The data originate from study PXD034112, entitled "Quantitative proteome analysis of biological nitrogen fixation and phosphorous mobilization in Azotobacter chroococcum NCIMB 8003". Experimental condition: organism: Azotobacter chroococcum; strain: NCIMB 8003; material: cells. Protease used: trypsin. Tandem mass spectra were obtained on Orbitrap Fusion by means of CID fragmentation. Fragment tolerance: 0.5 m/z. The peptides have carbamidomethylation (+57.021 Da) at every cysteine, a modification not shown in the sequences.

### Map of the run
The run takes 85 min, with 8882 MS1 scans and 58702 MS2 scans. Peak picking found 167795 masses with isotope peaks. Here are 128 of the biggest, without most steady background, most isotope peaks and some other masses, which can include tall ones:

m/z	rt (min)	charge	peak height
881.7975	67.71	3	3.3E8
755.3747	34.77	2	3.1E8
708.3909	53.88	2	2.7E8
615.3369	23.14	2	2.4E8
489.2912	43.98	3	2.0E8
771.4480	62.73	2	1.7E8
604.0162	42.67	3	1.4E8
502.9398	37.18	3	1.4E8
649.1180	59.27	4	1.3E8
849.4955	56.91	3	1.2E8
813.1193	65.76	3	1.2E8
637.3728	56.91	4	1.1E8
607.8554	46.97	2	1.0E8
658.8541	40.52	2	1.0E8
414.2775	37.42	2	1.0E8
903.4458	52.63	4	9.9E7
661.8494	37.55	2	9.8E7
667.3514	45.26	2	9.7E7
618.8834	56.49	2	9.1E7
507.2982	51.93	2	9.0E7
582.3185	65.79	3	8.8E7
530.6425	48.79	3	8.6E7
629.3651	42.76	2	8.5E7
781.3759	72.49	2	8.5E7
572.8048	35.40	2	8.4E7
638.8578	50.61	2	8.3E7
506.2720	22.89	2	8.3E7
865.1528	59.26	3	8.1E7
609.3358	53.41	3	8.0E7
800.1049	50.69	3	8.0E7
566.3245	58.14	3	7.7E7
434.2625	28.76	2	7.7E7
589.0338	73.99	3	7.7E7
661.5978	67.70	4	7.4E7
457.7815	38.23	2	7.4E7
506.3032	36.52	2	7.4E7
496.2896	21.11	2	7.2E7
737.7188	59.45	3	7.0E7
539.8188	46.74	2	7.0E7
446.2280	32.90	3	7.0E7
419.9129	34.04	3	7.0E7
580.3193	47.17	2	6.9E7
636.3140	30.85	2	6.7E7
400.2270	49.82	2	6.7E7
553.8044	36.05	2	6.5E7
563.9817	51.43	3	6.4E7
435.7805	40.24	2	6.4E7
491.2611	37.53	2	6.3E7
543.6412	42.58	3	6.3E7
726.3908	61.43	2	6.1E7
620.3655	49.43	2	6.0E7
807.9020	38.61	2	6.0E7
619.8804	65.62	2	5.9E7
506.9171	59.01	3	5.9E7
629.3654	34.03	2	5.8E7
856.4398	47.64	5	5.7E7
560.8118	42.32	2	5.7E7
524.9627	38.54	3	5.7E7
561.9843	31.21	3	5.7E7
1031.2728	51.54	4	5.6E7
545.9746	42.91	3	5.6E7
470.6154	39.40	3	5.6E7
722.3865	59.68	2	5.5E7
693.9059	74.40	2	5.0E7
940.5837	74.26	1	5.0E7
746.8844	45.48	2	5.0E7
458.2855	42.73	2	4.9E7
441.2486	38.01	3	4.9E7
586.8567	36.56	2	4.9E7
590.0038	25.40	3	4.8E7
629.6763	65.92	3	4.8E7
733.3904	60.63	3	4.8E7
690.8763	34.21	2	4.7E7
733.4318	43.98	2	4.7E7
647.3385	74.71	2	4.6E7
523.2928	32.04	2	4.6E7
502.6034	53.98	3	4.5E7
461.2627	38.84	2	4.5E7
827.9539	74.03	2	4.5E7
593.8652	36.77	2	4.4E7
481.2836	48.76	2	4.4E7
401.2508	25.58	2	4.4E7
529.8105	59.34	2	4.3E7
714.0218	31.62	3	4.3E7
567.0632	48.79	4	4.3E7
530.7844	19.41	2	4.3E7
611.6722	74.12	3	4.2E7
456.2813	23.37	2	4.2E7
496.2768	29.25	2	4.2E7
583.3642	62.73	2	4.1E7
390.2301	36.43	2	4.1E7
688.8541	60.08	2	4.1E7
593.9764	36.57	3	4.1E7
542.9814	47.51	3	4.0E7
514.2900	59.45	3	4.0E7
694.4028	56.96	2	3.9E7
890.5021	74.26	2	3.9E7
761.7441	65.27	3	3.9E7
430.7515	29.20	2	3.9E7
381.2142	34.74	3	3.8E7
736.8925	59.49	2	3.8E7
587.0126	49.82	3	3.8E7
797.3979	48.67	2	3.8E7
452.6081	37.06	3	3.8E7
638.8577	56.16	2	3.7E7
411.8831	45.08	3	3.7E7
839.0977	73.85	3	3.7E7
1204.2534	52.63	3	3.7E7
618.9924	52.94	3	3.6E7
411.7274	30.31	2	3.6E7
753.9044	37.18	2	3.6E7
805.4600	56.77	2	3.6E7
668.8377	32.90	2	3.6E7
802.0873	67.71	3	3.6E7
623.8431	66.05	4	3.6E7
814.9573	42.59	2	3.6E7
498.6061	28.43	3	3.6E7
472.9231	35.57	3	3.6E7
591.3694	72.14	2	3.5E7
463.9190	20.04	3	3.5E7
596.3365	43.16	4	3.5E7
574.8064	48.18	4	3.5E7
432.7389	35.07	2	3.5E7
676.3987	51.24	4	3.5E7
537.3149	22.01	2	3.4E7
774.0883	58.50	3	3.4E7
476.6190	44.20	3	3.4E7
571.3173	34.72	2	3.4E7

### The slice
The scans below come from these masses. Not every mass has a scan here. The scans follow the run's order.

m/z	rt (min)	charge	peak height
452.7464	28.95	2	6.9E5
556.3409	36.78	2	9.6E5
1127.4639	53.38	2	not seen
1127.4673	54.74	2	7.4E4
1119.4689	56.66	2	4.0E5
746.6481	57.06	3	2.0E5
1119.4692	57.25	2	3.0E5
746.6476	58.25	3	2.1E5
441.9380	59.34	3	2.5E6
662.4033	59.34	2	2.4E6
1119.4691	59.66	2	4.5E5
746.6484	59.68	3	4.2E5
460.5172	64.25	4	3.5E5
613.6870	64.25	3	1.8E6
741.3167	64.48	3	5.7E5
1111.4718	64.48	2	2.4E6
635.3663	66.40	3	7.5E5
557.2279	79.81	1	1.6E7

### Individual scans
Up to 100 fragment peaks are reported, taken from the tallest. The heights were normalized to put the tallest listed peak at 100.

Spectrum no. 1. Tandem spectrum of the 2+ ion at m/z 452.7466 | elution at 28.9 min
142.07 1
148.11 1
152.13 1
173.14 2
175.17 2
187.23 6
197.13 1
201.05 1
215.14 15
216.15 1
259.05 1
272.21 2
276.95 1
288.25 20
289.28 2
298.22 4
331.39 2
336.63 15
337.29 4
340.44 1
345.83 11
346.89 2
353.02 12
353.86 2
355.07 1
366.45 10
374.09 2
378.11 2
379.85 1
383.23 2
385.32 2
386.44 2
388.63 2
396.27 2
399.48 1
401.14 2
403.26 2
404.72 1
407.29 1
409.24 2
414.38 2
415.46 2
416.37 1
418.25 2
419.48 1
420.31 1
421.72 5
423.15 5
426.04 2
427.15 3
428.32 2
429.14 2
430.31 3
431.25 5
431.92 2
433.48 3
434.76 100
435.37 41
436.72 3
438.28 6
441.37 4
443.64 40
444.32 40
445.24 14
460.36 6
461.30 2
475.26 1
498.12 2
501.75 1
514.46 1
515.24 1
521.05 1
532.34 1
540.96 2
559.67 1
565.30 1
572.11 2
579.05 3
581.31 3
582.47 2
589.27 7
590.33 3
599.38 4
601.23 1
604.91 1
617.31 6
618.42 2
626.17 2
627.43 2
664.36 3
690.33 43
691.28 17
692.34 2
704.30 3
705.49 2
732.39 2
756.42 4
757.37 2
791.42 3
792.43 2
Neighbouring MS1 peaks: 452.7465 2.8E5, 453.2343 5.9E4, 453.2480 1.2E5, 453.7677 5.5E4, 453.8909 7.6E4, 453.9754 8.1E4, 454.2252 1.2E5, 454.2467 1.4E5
Likeliest peptide: LTTEGDLR (prob. 75%) / ITTEGDLR (prob. 25%)
Peak assignments, taking the likeliest candidate:
- 187.23: a2
- 215.14: b2
- 288.25: y2 or a3
- 298.22: b3-H2O
- 336.63: y6-H2O²⁺
- 345.83: y6²⁺
- 427.15: b4-H2O
- 443.64: parent-H2O²⁺
- 445.24: b4
- 460.36: y4
- 461.30: y4 isotope
- 617.31: b6
- 618.42: b6 isotope
- 690.33: y6
- 691.28: y6 isotope
- 791.42: y7

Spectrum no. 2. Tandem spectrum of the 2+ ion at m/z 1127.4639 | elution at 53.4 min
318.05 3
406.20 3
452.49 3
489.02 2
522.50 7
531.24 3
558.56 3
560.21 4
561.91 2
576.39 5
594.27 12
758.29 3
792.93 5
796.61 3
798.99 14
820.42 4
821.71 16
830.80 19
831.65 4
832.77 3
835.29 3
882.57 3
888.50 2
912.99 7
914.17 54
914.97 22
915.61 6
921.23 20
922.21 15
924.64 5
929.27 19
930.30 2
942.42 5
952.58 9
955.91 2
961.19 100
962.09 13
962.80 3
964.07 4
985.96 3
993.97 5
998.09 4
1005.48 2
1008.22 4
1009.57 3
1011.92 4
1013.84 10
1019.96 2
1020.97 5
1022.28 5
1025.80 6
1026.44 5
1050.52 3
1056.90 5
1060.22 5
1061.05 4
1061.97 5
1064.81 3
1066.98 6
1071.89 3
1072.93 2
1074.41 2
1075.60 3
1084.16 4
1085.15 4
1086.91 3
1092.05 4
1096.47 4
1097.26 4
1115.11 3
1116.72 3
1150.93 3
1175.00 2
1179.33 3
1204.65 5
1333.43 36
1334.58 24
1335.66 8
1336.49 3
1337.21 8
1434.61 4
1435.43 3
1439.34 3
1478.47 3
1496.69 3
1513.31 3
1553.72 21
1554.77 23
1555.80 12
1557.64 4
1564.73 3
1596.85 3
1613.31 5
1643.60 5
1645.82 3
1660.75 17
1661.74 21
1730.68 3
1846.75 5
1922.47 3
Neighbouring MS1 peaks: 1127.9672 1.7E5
Likeliest peptide: GFEPYPETPGEEYM[+15.9949]SDSM[+15.9949]R (prob. 99%)
Peak assignments:
- 594.27: b5
- 758.29: y6
- 820.42: b7
- 821.71: y14-H2O²⁺
- 830.80: y14²⁺
- 921.23: y7 or b8
- 961.19: y16²⁺
- 1179.33: y9
- 1333.43: y11
- 1334.58: y11 isotope
- 1434.61: y12
- 1435.43: y12 isotope
- 1478.47: b13-H2O
- 1496.69: b13
- 1660.75: y14
- 1661.74: y14 isotope
- 1730.68: b15

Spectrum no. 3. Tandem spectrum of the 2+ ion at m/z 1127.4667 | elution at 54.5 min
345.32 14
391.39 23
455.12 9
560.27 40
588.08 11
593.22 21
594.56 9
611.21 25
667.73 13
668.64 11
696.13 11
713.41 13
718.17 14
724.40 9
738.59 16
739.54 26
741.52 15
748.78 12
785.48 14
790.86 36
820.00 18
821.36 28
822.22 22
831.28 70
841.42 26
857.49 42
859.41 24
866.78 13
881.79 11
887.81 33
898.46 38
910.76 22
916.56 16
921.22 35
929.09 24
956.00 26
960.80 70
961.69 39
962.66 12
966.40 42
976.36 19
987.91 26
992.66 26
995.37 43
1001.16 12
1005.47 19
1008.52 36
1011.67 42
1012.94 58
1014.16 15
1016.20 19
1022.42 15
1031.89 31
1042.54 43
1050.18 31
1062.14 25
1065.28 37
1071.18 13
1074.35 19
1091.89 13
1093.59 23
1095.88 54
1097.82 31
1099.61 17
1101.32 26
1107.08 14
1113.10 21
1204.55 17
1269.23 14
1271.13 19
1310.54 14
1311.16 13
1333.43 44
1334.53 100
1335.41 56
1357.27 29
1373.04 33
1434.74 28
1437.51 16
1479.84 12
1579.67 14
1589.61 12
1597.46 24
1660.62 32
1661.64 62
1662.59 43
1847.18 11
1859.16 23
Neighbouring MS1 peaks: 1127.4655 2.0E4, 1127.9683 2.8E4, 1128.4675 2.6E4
Same precursor as scan 2. The peaks in common include that scan's b7, y11, y14, y14²⁺ and y16²⁺.
Likeliest peptide: GFEPYPETPGEEYM[+15.9949]SDSM[+15.9949]R (prob. 90%)
Peak assignments:
- 593.22: y5-H2O
- 611.21: y5
- 820.00: b7
- 831.28: y14²⁺
- 921.22: y7 or b8
- 960.80: y16²⁺
- 1050.18: y8
- 1204.55: b11
- 1333.43: y11
- 1660.62: y14

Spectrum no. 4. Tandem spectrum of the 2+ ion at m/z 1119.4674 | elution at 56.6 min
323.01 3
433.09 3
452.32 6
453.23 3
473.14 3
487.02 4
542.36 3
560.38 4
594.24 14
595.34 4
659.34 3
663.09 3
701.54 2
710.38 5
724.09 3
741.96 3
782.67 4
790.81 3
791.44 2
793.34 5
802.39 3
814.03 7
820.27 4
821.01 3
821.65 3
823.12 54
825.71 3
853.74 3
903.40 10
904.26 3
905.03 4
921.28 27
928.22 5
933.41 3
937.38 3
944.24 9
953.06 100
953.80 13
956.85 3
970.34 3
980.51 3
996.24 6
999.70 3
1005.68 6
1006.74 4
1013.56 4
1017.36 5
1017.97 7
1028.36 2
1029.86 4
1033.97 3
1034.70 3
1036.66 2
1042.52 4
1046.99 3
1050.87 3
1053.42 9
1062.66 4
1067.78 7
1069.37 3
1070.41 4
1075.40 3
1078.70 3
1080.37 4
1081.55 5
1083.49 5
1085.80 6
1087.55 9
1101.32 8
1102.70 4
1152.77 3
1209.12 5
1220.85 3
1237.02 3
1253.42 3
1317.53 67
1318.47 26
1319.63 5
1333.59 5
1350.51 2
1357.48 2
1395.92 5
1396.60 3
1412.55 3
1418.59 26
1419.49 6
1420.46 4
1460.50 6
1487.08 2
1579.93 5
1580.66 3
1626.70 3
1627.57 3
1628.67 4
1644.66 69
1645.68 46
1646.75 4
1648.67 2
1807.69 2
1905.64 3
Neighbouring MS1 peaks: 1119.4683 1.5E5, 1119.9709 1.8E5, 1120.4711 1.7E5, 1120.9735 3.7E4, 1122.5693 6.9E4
Against scan 2, this peptide measures about 15.99 Da lighter. Shared peaks include that scan's b5 and b7. Shifted by that mass, divided by the ion's charge: that scan's y11 to 1317.53, y12 to 1418.59, y14 to 1644.66, y14²⁺ to 823.12, y16²⁺ to 953.06.
Likeliest peptide: GFEPYPETPGEEYM[+15.9949]SDSMR (prob. 95%)
Peak assignments:
- 594.24: b5
- 659.34: y11²⁺
- 802.39: b7-H2O
- 820.27: b7
- 823.12: y14²⁺
- 903.40: b8-H2O
- 904.26: b8-H2O isotope
- 921.28: b8
- 944.24: y16-H2O²⁺ or y16-NH3²⁺
- 953.06: y16²⁺
- 1075.40: b10
- 1317.53: y11
- 1318.47: y11 isotope
- 1333.59: b12
- 1418.59: y12
- 1419.49: y12 isotope
- 1644.66: y14
- 1645.68: y14 isotope
- 1807.69: y15

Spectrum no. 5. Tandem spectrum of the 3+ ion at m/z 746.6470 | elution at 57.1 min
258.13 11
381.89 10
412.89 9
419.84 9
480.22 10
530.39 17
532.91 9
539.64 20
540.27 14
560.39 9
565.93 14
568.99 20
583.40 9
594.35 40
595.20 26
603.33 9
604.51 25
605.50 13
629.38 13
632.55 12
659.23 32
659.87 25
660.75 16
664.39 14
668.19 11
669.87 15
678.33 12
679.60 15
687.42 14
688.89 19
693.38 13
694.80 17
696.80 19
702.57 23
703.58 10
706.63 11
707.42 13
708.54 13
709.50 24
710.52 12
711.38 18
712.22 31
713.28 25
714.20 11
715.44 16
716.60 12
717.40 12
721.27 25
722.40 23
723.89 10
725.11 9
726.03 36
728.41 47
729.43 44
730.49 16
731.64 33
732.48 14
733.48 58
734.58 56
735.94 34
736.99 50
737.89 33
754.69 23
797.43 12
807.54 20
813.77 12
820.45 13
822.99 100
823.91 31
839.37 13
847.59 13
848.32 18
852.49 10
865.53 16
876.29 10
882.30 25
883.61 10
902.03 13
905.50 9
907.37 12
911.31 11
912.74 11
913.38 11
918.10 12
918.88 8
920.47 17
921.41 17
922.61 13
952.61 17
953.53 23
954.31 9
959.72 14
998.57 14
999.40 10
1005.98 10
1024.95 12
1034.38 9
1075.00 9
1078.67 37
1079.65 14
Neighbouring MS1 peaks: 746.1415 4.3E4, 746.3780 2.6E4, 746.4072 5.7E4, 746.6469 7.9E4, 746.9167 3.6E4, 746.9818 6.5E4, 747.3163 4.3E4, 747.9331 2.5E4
Same neutral mass as scan 4, in a different charge state. Shared peaks include scan 4's b5, b7, b8, y11²⁺ and y14²⁺.
Likeliest peptide: GFEPYPETPGEEYM[+15.9949]SDSMR (prob. 85%) / other (prob. 15%)
Peak assignments:
- 594.35: b5
- 659.23: y11²⁺
- 820.45: b7
- 822.99: y14²⁺
- 905.50: y7
- 921.41: b8
- 1034.38: y8

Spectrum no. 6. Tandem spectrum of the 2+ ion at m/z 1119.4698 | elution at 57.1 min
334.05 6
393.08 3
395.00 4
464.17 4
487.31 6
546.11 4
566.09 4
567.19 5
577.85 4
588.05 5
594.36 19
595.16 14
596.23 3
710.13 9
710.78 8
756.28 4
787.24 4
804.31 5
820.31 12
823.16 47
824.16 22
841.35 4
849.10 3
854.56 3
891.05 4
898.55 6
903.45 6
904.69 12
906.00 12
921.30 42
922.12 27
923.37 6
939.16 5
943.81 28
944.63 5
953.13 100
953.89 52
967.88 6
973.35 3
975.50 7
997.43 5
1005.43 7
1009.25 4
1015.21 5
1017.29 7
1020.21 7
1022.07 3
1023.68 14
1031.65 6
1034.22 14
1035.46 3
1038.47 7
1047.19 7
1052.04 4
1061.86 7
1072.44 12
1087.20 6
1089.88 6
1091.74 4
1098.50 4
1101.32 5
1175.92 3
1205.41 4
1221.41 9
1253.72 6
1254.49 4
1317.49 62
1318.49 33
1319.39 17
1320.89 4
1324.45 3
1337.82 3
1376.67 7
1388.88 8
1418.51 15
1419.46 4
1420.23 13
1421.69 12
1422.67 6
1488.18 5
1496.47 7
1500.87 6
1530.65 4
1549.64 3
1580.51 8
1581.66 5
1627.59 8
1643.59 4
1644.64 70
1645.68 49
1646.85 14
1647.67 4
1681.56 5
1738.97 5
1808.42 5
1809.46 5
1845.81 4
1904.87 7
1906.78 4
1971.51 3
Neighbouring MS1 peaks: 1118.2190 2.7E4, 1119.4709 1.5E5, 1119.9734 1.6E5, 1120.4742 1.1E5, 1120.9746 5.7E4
The same precursor as scan 4. Recurring here: that scan's b5, b7, b8, y11, y12, y14, y14²⁺ and y16²⁺.
Likeliest peptide: GFEPYPETPGEEYM[+15.9949]SDSMR (prob. 99%)
Peak assignments:
- 334.05: b3
- 393.08: y3
- 594.36: b5
- 595.16: y5
- 596.23: y5 isotope
- 710.13: y12²⁺
- 820.31: b7
- 823.16: y14²⁺
- 903.45: b8-H2O
- 904.69: y15²⁺
- 921.30: b8
- 922.12: b8 isotope
- 943.81: y16-H2O²⁺
- 953.13: y16²⁺
- 1034.22: y8
- 1317.49: y11
- 1318.49: y11 isotope
- 1418.51: y12
- 1419.46: y12 isotope
- 1496.47: b13
- 1627.59: y14-NH3
- 1643.59: b14
- 1644.64: y14
- 1645.68: y14 isotope
- 1845.81: b16

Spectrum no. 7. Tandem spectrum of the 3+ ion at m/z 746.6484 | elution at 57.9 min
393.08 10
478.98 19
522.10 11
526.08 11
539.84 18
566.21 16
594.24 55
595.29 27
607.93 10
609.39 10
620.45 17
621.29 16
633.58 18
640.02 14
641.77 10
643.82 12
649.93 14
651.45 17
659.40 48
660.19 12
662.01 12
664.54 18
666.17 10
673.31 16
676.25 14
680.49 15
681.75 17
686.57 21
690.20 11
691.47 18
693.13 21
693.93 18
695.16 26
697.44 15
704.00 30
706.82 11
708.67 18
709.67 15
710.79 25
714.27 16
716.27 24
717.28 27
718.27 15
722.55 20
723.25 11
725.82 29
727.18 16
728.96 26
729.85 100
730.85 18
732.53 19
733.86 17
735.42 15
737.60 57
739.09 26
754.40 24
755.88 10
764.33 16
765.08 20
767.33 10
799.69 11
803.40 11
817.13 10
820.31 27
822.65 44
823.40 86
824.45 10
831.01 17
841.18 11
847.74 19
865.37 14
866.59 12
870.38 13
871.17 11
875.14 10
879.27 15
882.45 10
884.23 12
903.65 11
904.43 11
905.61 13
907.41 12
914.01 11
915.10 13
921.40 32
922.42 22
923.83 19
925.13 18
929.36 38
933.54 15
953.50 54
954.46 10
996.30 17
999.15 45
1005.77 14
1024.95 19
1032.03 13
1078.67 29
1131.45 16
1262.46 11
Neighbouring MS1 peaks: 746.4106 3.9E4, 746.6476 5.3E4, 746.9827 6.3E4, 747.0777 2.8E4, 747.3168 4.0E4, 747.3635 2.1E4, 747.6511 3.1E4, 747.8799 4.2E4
The same neutral mass as scan 6, in a different charge state. Shared peaks include that scan's b5, b7, b8, y3 and y15²⁺.
Likeliest peptide: GFEPYPETPGEEYM[+15.9949]SDSMR (prob. 90%)
Peak assignments:
- 393.08: y3
- 594.24: b5
- 659.40: y11²⁺
- 673.31: b6-H2O
- 820.31: b7
- 822.65: b14²⁺ or y14²⁺
- 904.43: y15²⁺
- 921.40: b8
- 922.42: b8 isotope

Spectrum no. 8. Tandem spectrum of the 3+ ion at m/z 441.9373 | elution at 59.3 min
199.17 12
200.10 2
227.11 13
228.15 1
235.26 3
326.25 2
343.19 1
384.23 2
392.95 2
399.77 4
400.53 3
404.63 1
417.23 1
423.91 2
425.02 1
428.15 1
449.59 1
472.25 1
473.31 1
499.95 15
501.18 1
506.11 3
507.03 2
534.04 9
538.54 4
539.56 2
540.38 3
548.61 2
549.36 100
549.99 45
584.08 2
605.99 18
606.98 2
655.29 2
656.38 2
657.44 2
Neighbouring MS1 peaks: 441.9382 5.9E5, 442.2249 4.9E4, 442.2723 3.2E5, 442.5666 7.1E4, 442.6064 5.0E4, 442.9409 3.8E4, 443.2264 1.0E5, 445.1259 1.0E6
Likeliest peptide: ILVTLVHEMIR (prob. 99%)
Peak assignments:
- 199.17: a2
- 227.11: b2
- 392.95: y6²⁺
- 499.95: y8²⁺
- 540.38: b5
- 549.36: y9²⁺
- 605.99: y10²⁺

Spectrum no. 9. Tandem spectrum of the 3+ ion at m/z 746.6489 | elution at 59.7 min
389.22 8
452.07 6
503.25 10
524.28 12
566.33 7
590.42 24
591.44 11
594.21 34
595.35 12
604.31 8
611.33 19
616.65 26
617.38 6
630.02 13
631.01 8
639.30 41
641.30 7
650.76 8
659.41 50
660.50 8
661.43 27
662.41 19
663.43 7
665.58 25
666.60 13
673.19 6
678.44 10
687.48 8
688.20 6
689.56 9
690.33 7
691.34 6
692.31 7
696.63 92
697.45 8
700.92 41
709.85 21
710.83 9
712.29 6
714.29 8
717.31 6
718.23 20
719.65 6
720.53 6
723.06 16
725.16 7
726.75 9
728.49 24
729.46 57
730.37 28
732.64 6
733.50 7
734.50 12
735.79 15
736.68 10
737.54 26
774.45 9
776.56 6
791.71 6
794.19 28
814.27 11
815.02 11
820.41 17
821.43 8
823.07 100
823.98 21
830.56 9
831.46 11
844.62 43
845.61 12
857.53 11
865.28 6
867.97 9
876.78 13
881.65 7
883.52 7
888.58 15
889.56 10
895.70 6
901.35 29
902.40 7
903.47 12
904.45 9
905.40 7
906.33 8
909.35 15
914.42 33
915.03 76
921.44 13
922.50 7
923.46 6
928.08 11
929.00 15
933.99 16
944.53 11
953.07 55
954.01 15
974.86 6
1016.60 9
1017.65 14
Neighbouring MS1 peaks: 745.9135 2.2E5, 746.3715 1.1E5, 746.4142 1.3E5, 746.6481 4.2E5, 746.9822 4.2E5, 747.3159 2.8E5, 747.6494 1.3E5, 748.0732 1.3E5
The same neutral mass as scan 6, in a different charge state, but 3 min later. A modification may sit on another residue here, which would move the fragments between the two sites. Recurring here: scan 6's b5, b7, b8, y12²⁺, y14²⁺ and y16²⁺.
Likeliest peptide: GFEPYPETPGEEYMSDSM[+15.9949]R (prob. 85%) / GFEPYPETPGEEYM[+15.9949]SDSMR (prob. 10%)
Peak assignments, taking the likeliest candidate:
- 524.28: y4
- 594.21: b5
- 595.35: b5 isotope
- 611.33: y5
- 659.41: y11²⁺
- 709.85: y12²⁺
- 774.45: y13²⁺
- 820.41: b7
- 821.43: b7 isotope
- 823.07: y14²⁺
- 921.44: b8
- 922.50: b8 isotope
- 953.07: y16²⁺
- 1017.65: y17²⁺

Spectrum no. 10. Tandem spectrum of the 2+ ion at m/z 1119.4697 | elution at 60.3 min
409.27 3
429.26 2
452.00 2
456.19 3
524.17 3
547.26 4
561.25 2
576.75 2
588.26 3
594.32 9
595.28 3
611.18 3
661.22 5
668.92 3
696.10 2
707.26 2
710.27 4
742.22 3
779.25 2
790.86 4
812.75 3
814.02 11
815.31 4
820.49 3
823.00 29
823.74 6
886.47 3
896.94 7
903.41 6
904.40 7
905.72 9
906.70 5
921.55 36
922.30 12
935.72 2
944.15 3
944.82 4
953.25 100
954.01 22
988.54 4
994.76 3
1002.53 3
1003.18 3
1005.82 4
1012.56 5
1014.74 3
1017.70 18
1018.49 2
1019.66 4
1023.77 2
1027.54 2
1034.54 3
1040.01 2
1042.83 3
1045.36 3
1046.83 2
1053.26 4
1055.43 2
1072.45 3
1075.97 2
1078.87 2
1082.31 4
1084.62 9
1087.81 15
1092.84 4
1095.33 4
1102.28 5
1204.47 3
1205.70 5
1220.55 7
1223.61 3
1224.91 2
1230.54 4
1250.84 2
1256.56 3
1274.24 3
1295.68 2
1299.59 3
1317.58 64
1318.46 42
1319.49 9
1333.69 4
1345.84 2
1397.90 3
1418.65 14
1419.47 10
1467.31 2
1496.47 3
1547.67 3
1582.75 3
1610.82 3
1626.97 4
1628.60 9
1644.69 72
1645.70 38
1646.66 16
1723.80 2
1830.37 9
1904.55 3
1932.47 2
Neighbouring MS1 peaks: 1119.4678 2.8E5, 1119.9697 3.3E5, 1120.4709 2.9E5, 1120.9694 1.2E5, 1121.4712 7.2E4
Same neutral mass as scan 9, at another charge. The peaks in common include scan 9's b5, b7, b8, y4, y14²⁺, y16²⁺ and y17²⁺.
Likeliest peptide: GFEPYPETPGEEYMSDSM[+15.9949]R (prob. 85%) / GFEPYPETPGEEYM[+15.9949]SDSMR (prob. 10%)
Peak assignments, taking the likeliest candidate:
- 409.27: y3
- 524.17: y4
- 594.32: b5
- 595.28: b5 isotope
- 742.22: y6
- 814.02: y14-H2O²⁺
- 820.49: b7
- 823.00: y14²⁺
- 903.41: b8-H2O
- 921.55: b8
- 953.25: y16²⁺
- 1017.70: y17²⁺
- 1018.49: b9
- 1034.54: y8
- 1220.55: y10
- 1299.59: y11-H2O
- 1317.58: y11
- 1318.46: y11 isotope
- 1333.69: b12
- 1418.65: y12
- 1419.47: y12 isotope
- 1547.67: y13
- 1644.69: y14
- 1645.70: y14 isotope

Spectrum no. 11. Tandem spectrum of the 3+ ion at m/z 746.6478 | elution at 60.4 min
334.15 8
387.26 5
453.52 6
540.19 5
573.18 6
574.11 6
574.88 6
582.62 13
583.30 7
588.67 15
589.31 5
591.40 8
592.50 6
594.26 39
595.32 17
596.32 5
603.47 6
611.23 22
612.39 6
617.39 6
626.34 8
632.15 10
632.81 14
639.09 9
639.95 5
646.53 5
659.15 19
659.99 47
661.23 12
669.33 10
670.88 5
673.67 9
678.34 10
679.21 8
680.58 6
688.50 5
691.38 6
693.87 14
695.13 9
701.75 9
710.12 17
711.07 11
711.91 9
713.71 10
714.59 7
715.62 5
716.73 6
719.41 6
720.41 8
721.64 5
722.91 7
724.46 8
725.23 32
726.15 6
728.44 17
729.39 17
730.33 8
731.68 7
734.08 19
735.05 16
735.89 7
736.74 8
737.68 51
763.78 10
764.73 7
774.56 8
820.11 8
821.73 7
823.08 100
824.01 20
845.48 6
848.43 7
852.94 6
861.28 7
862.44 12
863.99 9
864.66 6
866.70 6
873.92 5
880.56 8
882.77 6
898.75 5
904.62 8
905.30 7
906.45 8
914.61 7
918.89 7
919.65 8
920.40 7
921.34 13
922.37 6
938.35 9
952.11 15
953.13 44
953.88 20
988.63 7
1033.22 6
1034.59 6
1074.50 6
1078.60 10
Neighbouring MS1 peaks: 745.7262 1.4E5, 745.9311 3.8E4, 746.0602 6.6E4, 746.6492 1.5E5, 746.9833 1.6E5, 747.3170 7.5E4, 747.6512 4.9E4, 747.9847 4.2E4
Same neutral mass as scan 4, at another charge, but 4 min later. Shared peaks include that scan's b5, b8, y14²⁺ and y16²⁺.
Likeliest peptide: GFEPYPETPGEEYM[+15.9949]SDSMR (prob. 55%) / GFEPYPETPGEEYMSDSM[+15.9949]R (prob. 45%)
Peak assignments, taking the likeliest candidate:
- 334.15: b3
- 582.62: y9²⁺
- 594.26: b5
- 691.38: b6
- 710.12: y12²⁺
- 725.23: y6-NH3
- 726.15: y6-NH3 isotope
- 774.56: y13²⁺
- 823.08: y14²⁺
- 905.30: y7
- 921.34: b8
- 922.37: b8 isotope
- 953.13: y16²⁺

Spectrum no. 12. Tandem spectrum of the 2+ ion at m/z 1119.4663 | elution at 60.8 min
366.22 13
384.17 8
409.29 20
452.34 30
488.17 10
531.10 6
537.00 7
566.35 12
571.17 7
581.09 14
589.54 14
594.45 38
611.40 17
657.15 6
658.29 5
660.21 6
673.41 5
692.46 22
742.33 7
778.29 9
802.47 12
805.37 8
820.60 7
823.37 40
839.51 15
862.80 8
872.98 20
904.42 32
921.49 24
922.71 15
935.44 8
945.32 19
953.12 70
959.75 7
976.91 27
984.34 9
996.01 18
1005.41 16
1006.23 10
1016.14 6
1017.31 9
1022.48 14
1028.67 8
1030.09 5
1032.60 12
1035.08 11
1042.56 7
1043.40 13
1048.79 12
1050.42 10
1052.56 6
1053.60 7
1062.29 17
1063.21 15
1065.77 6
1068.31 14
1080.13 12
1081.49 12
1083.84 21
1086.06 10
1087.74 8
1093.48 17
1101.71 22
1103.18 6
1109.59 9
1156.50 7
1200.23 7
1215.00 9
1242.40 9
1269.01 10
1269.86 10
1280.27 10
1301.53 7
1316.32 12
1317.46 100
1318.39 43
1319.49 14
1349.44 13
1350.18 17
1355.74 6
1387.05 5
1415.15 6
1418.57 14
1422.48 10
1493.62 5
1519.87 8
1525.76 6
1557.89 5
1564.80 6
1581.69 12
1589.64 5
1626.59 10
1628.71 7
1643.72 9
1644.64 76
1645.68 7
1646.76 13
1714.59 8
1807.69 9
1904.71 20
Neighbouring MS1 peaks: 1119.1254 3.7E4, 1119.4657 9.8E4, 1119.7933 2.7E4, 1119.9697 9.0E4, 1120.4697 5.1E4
The same neutral mass as scan 5, at another charge, but 4 min later. A modification may sit on another residue here, which would move the fragments between the two sites. Recurring here: that scan's b5, b7 and b8.
Likeliest peptide: GFEPYPETPGEEYMSDSM[+15.9949]R (prob. 80%) / GFEPYPETPGEEYM[+15.9949]SDSMR (prob. 15%)
Peak assignments, taking the likeliest candidate:
- 409.29: y3
- 566.35: a5
- 594.45: b5
- 611.40: y5
- 673.41: b6-H2O
- 742.33: y6
- 802.47: b7-H2O
- 820.60: b7
- 904.42: y15²⁺
- 921.49: b8
- 953.12: y16²⁺
- 1317.46: y11
- 1318.39: y11 isotope
- 1418.57: y12
- 1644.64: y14
- 1645.68: y14 isotope
- 1714.59: b15
- 1807.69: y15
- 1904.71: y16

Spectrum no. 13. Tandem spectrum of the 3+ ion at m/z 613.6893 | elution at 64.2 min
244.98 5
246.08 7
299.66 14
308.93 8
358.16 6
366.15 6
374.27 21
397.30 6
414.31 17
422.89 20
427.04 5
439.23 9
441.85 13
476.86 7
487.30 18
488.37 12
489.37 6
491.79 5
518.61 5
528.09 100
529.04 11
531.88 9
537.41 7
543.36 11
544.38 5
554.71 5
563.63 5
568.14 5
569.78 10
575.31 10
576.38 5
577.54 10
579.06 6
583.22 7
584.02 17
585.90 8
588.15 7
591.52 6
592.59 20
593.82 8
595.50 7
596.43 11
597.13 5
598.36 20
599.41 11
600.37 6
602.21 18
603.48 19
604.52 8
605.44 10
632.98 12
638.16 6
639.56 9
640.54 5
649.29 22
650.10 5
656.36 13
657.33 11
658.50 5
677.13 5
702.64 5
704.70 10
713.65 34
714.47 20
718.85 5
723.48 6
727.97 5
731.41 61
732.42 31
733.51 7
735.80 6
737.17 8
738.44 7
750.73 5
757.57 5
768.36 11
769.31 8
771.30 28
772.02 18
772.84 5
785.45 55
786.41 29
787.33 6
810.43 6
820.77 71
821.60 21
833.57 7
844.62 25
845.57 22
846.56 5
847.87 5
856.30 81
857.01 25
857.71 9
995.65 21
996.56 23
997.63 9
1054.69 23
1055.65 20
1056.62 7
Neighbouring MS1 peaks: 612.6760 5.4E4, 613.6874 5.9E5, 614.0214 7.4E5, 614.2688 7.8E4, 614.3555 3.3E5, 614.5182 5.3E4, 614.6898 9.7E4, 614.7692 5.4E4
Likeliest peptide: KAVDELEPLLDELKAR (prob. 99%)
Peak assignments:
- 374.27: y3
- 397.30: b4-NH3
- 414.31: b4
- 422.89: y7²⁺
- 441.85: b8²⁺
- 487.30: y4
- 528.09: y9²⁺
- 543.36: b5
- 592.59: y10²⁺
- 603.48: b11-H2O²⁺
- 656.36: b6
- 713.65: y12²⁺
- 731.41: y6
- 732.42: y6 isotope
- 771.30: y13²⁺
- 785.45: b7
- 786.41: b7 isotope
- 820.77: y14²⁺
- 844.62: y7
- 856.30: y15²⁺
- 995.65: b9
- 1054.69: y9

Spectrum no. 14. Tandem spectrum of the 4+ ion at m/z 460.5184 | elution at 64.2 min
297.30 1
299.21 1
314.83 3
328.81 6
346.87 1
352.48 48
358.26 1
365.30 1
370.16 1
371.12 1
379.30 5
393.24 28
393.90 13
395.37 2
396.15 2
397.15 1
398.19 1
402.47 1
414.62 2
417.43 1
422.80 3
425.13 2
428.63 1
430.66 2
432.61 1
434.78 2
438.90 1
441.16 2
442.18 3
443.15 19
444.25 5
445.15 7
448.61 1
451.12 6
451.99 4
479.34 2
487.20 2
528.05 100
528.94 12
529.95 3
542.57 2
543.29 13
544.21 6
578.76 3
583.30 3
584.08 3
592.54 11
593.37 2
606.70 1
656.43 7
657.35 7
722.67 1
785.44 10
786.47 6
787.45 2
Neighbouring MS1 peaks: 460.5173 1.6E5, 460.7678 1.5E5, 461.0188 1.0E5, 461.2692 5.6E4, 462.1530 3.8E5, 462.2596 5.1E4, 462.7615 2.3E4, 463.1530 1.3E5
Same neutral mass as scan 13, at another charge and at about the same time. Shared peaks include that scan's b5, b6, b7, y7²⁺, y9²⁺ and y10²⁺.
Likeliest peptide: KAVDELEPLLDELKAR (prob. 98%)
Peak assignments:
- 328.81: b6²⁺
- 352.48: y9³⁺
- 393.24: b7²⁺
- 422.80: y7²⁺
- 528.05: y9²⁺
- 543.29: b5
- 544.21: b5 isotope
- 592.54: y10²⁺
- 656.43: b6
- 785.44: b7
- 786.47: b7 isotope

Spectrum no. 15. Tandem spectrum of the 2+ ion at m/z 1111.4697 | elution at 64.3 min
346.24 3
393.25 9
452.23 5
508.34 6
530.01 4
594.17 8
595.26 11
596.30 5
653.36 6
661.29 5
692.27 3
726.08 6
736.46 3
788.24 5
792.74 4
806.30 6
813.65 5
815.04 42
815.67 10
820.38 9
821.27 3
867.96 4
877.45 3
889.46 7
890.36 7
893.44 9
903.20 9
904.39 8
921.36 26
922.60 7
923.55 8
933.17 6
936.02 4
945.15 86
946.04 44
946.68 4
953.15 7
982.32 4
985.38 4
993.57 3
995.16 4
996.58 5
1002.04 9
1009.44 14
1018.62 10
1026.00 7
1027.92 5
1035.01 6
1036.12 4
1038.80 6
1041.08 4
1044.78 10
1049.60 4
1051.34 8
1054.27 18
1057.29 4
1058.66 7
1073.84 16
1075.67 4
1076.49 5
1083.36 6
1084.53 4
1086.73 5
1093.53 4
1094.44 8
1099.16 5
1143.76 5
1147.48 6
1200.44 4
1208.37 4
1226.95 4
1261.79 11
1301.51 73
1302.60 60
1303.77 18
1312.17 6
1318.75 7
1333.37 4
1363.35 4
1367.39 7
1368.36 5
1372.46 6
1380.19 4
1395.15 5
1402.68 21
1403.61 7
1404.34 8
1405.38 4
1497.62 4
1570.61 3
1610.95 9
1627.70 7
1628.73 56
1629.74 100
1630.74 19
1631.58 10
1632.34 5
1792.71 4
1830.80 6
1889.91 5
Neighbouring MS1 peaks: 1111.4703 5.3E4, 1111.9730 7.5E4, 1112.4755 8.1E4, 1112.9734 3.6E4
Compared with scan 5, this peptide measures about 15.99 Da lighter. The peaks in common include that scan's b5, b7 and b8. Shifted by that mass, divided by the ion's charge: scan 5's y7 to 889.46, y14²⁺ to 815.04.
Likeliest peptide: GFEPYPETPGEEYMSDSMR (prob. 99%)
Peak assignments:
- 393.25: y3
- 508.34: y4
- 594.17: b5
- 595.26: y5
- 596.30: y5 isotope
- 815.04: y14²⁺
- 820.38: b7
- 821.27: b7 isotope
- 889.46: y7
- 893.44: a8
- 921.36: b8
- 945.15: y16²⁺
- 1009.44: y17²⁺
- 1018.62: b9 or y8
- 1147.48: y9
- 1301.51: y11
- 1302.60: y11 isotope
- 1402.68: y12
- 1403.61: y12 isotope
- 1627.70: b14
- 1628.73: y14

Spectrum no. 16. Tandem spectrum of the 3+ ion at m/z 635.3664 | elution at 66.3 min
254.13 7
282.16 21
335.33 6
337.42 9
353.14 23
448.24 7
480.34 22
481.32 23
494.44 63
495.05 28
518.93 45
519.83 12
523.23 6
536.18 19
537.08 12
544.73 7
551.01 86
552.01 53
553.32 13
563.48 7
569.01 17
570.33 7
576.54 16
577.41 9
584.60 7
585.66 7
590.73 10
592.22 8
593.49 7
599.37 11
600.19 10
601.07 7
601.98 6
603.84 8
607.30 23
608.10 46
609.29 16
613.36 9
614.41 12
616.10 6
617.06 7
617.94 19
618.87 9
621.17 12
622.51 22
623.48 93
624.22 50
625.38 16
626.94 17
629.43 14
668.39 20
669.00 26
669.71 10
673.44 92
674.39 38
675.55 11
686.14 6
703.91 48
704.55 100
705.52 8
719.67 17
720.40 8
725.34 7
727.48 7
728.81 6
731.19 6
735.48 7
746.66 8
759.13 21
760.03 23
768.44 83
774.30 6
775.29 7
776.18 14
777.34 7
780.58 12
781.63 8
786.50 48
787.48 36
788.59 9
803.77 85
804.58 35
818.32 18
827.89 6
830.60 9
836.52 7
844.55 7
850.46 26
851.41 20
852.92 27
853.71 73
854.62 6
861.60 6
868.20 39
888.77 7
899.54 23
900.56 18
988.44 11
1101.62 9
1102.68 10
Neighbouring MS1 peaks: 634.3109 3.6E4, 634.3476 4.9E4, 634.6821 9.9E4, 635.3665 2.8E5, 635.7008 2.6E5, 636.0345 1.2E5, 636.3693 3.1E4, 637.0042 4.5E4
Likeliest peptide: QAVAQAALDHILPQLTSK (prob. 99%)
Peak assignments:
- 282.16: b3-NH3
- 335.33: y3
- 337.42: y6²⁺
- 353.14: b4-NH3
- 448.24: y4
- 480.34: b5-H2O
- 481.32: b5-NH3
- 494.44: b10-H2O²⁺
- 518.93: y9²⁺
- 536.18: y15³⁺
- 551.01: b11-H2O²⁺
- 576.54: y10²⁺ or y5
- 629.43: parent-H2O³⁺
- 668.39: y12²⁺
- 673.44: y6
- 674.39: y6 isotope
- 703.91: y13²⁺
- 735.48: b8-H2O
- 786.50: y7
- 803.77: y15²⁺
- 852.92: y16²⁺
- 888.77: y17²⁺
- 899.54: y8

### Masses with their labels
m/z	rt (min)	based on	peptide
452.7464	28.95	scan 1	LTTEGDLR (I or L uncertain)
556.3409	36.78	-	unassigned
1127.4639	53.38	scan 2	GFEPYPETPGEEYM[+15.9949]SDSM[+15.9949]R
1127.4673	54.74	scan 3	GFEPYPETPGEEYM[+15.9949]SDSM[+15.9949]R
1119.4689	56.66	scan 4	GFEPYPETPGEEYM[+15.9949]SDSMR
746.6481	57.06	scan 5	GFEPYPETPGEEYM[+15.9949]SDSMR
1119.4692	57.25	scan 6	GFEPYPETPGEEYM[+15.9949]SDSMR
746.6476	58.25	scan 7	GFEPYPETPGEEYM[+15.9949]SDSMR
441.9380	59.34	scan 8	ILVTLVHEMIR
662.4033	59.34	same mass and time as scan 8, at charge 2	ILVTLVHEMIR
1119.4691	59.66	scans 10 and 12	GFEPYPETPGEEYMSDSM[+15.9949]R (site uncertain)
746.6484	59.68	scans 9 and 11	GFEPYPETPGEEYMSDSM[+15.9949]R (site uncertain)
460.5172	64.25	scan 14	KAVDELEPLLDELKAR
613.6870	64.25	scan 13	KAVDELEPLLDELKAR
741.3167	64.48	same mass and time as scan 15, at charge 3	GFEPYPETPGEEYMSDSMR
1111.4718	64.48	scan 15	GFEPYPETPGEEYMSDSMR
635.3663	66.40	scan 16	QAVAQAALDHILPQLTSK
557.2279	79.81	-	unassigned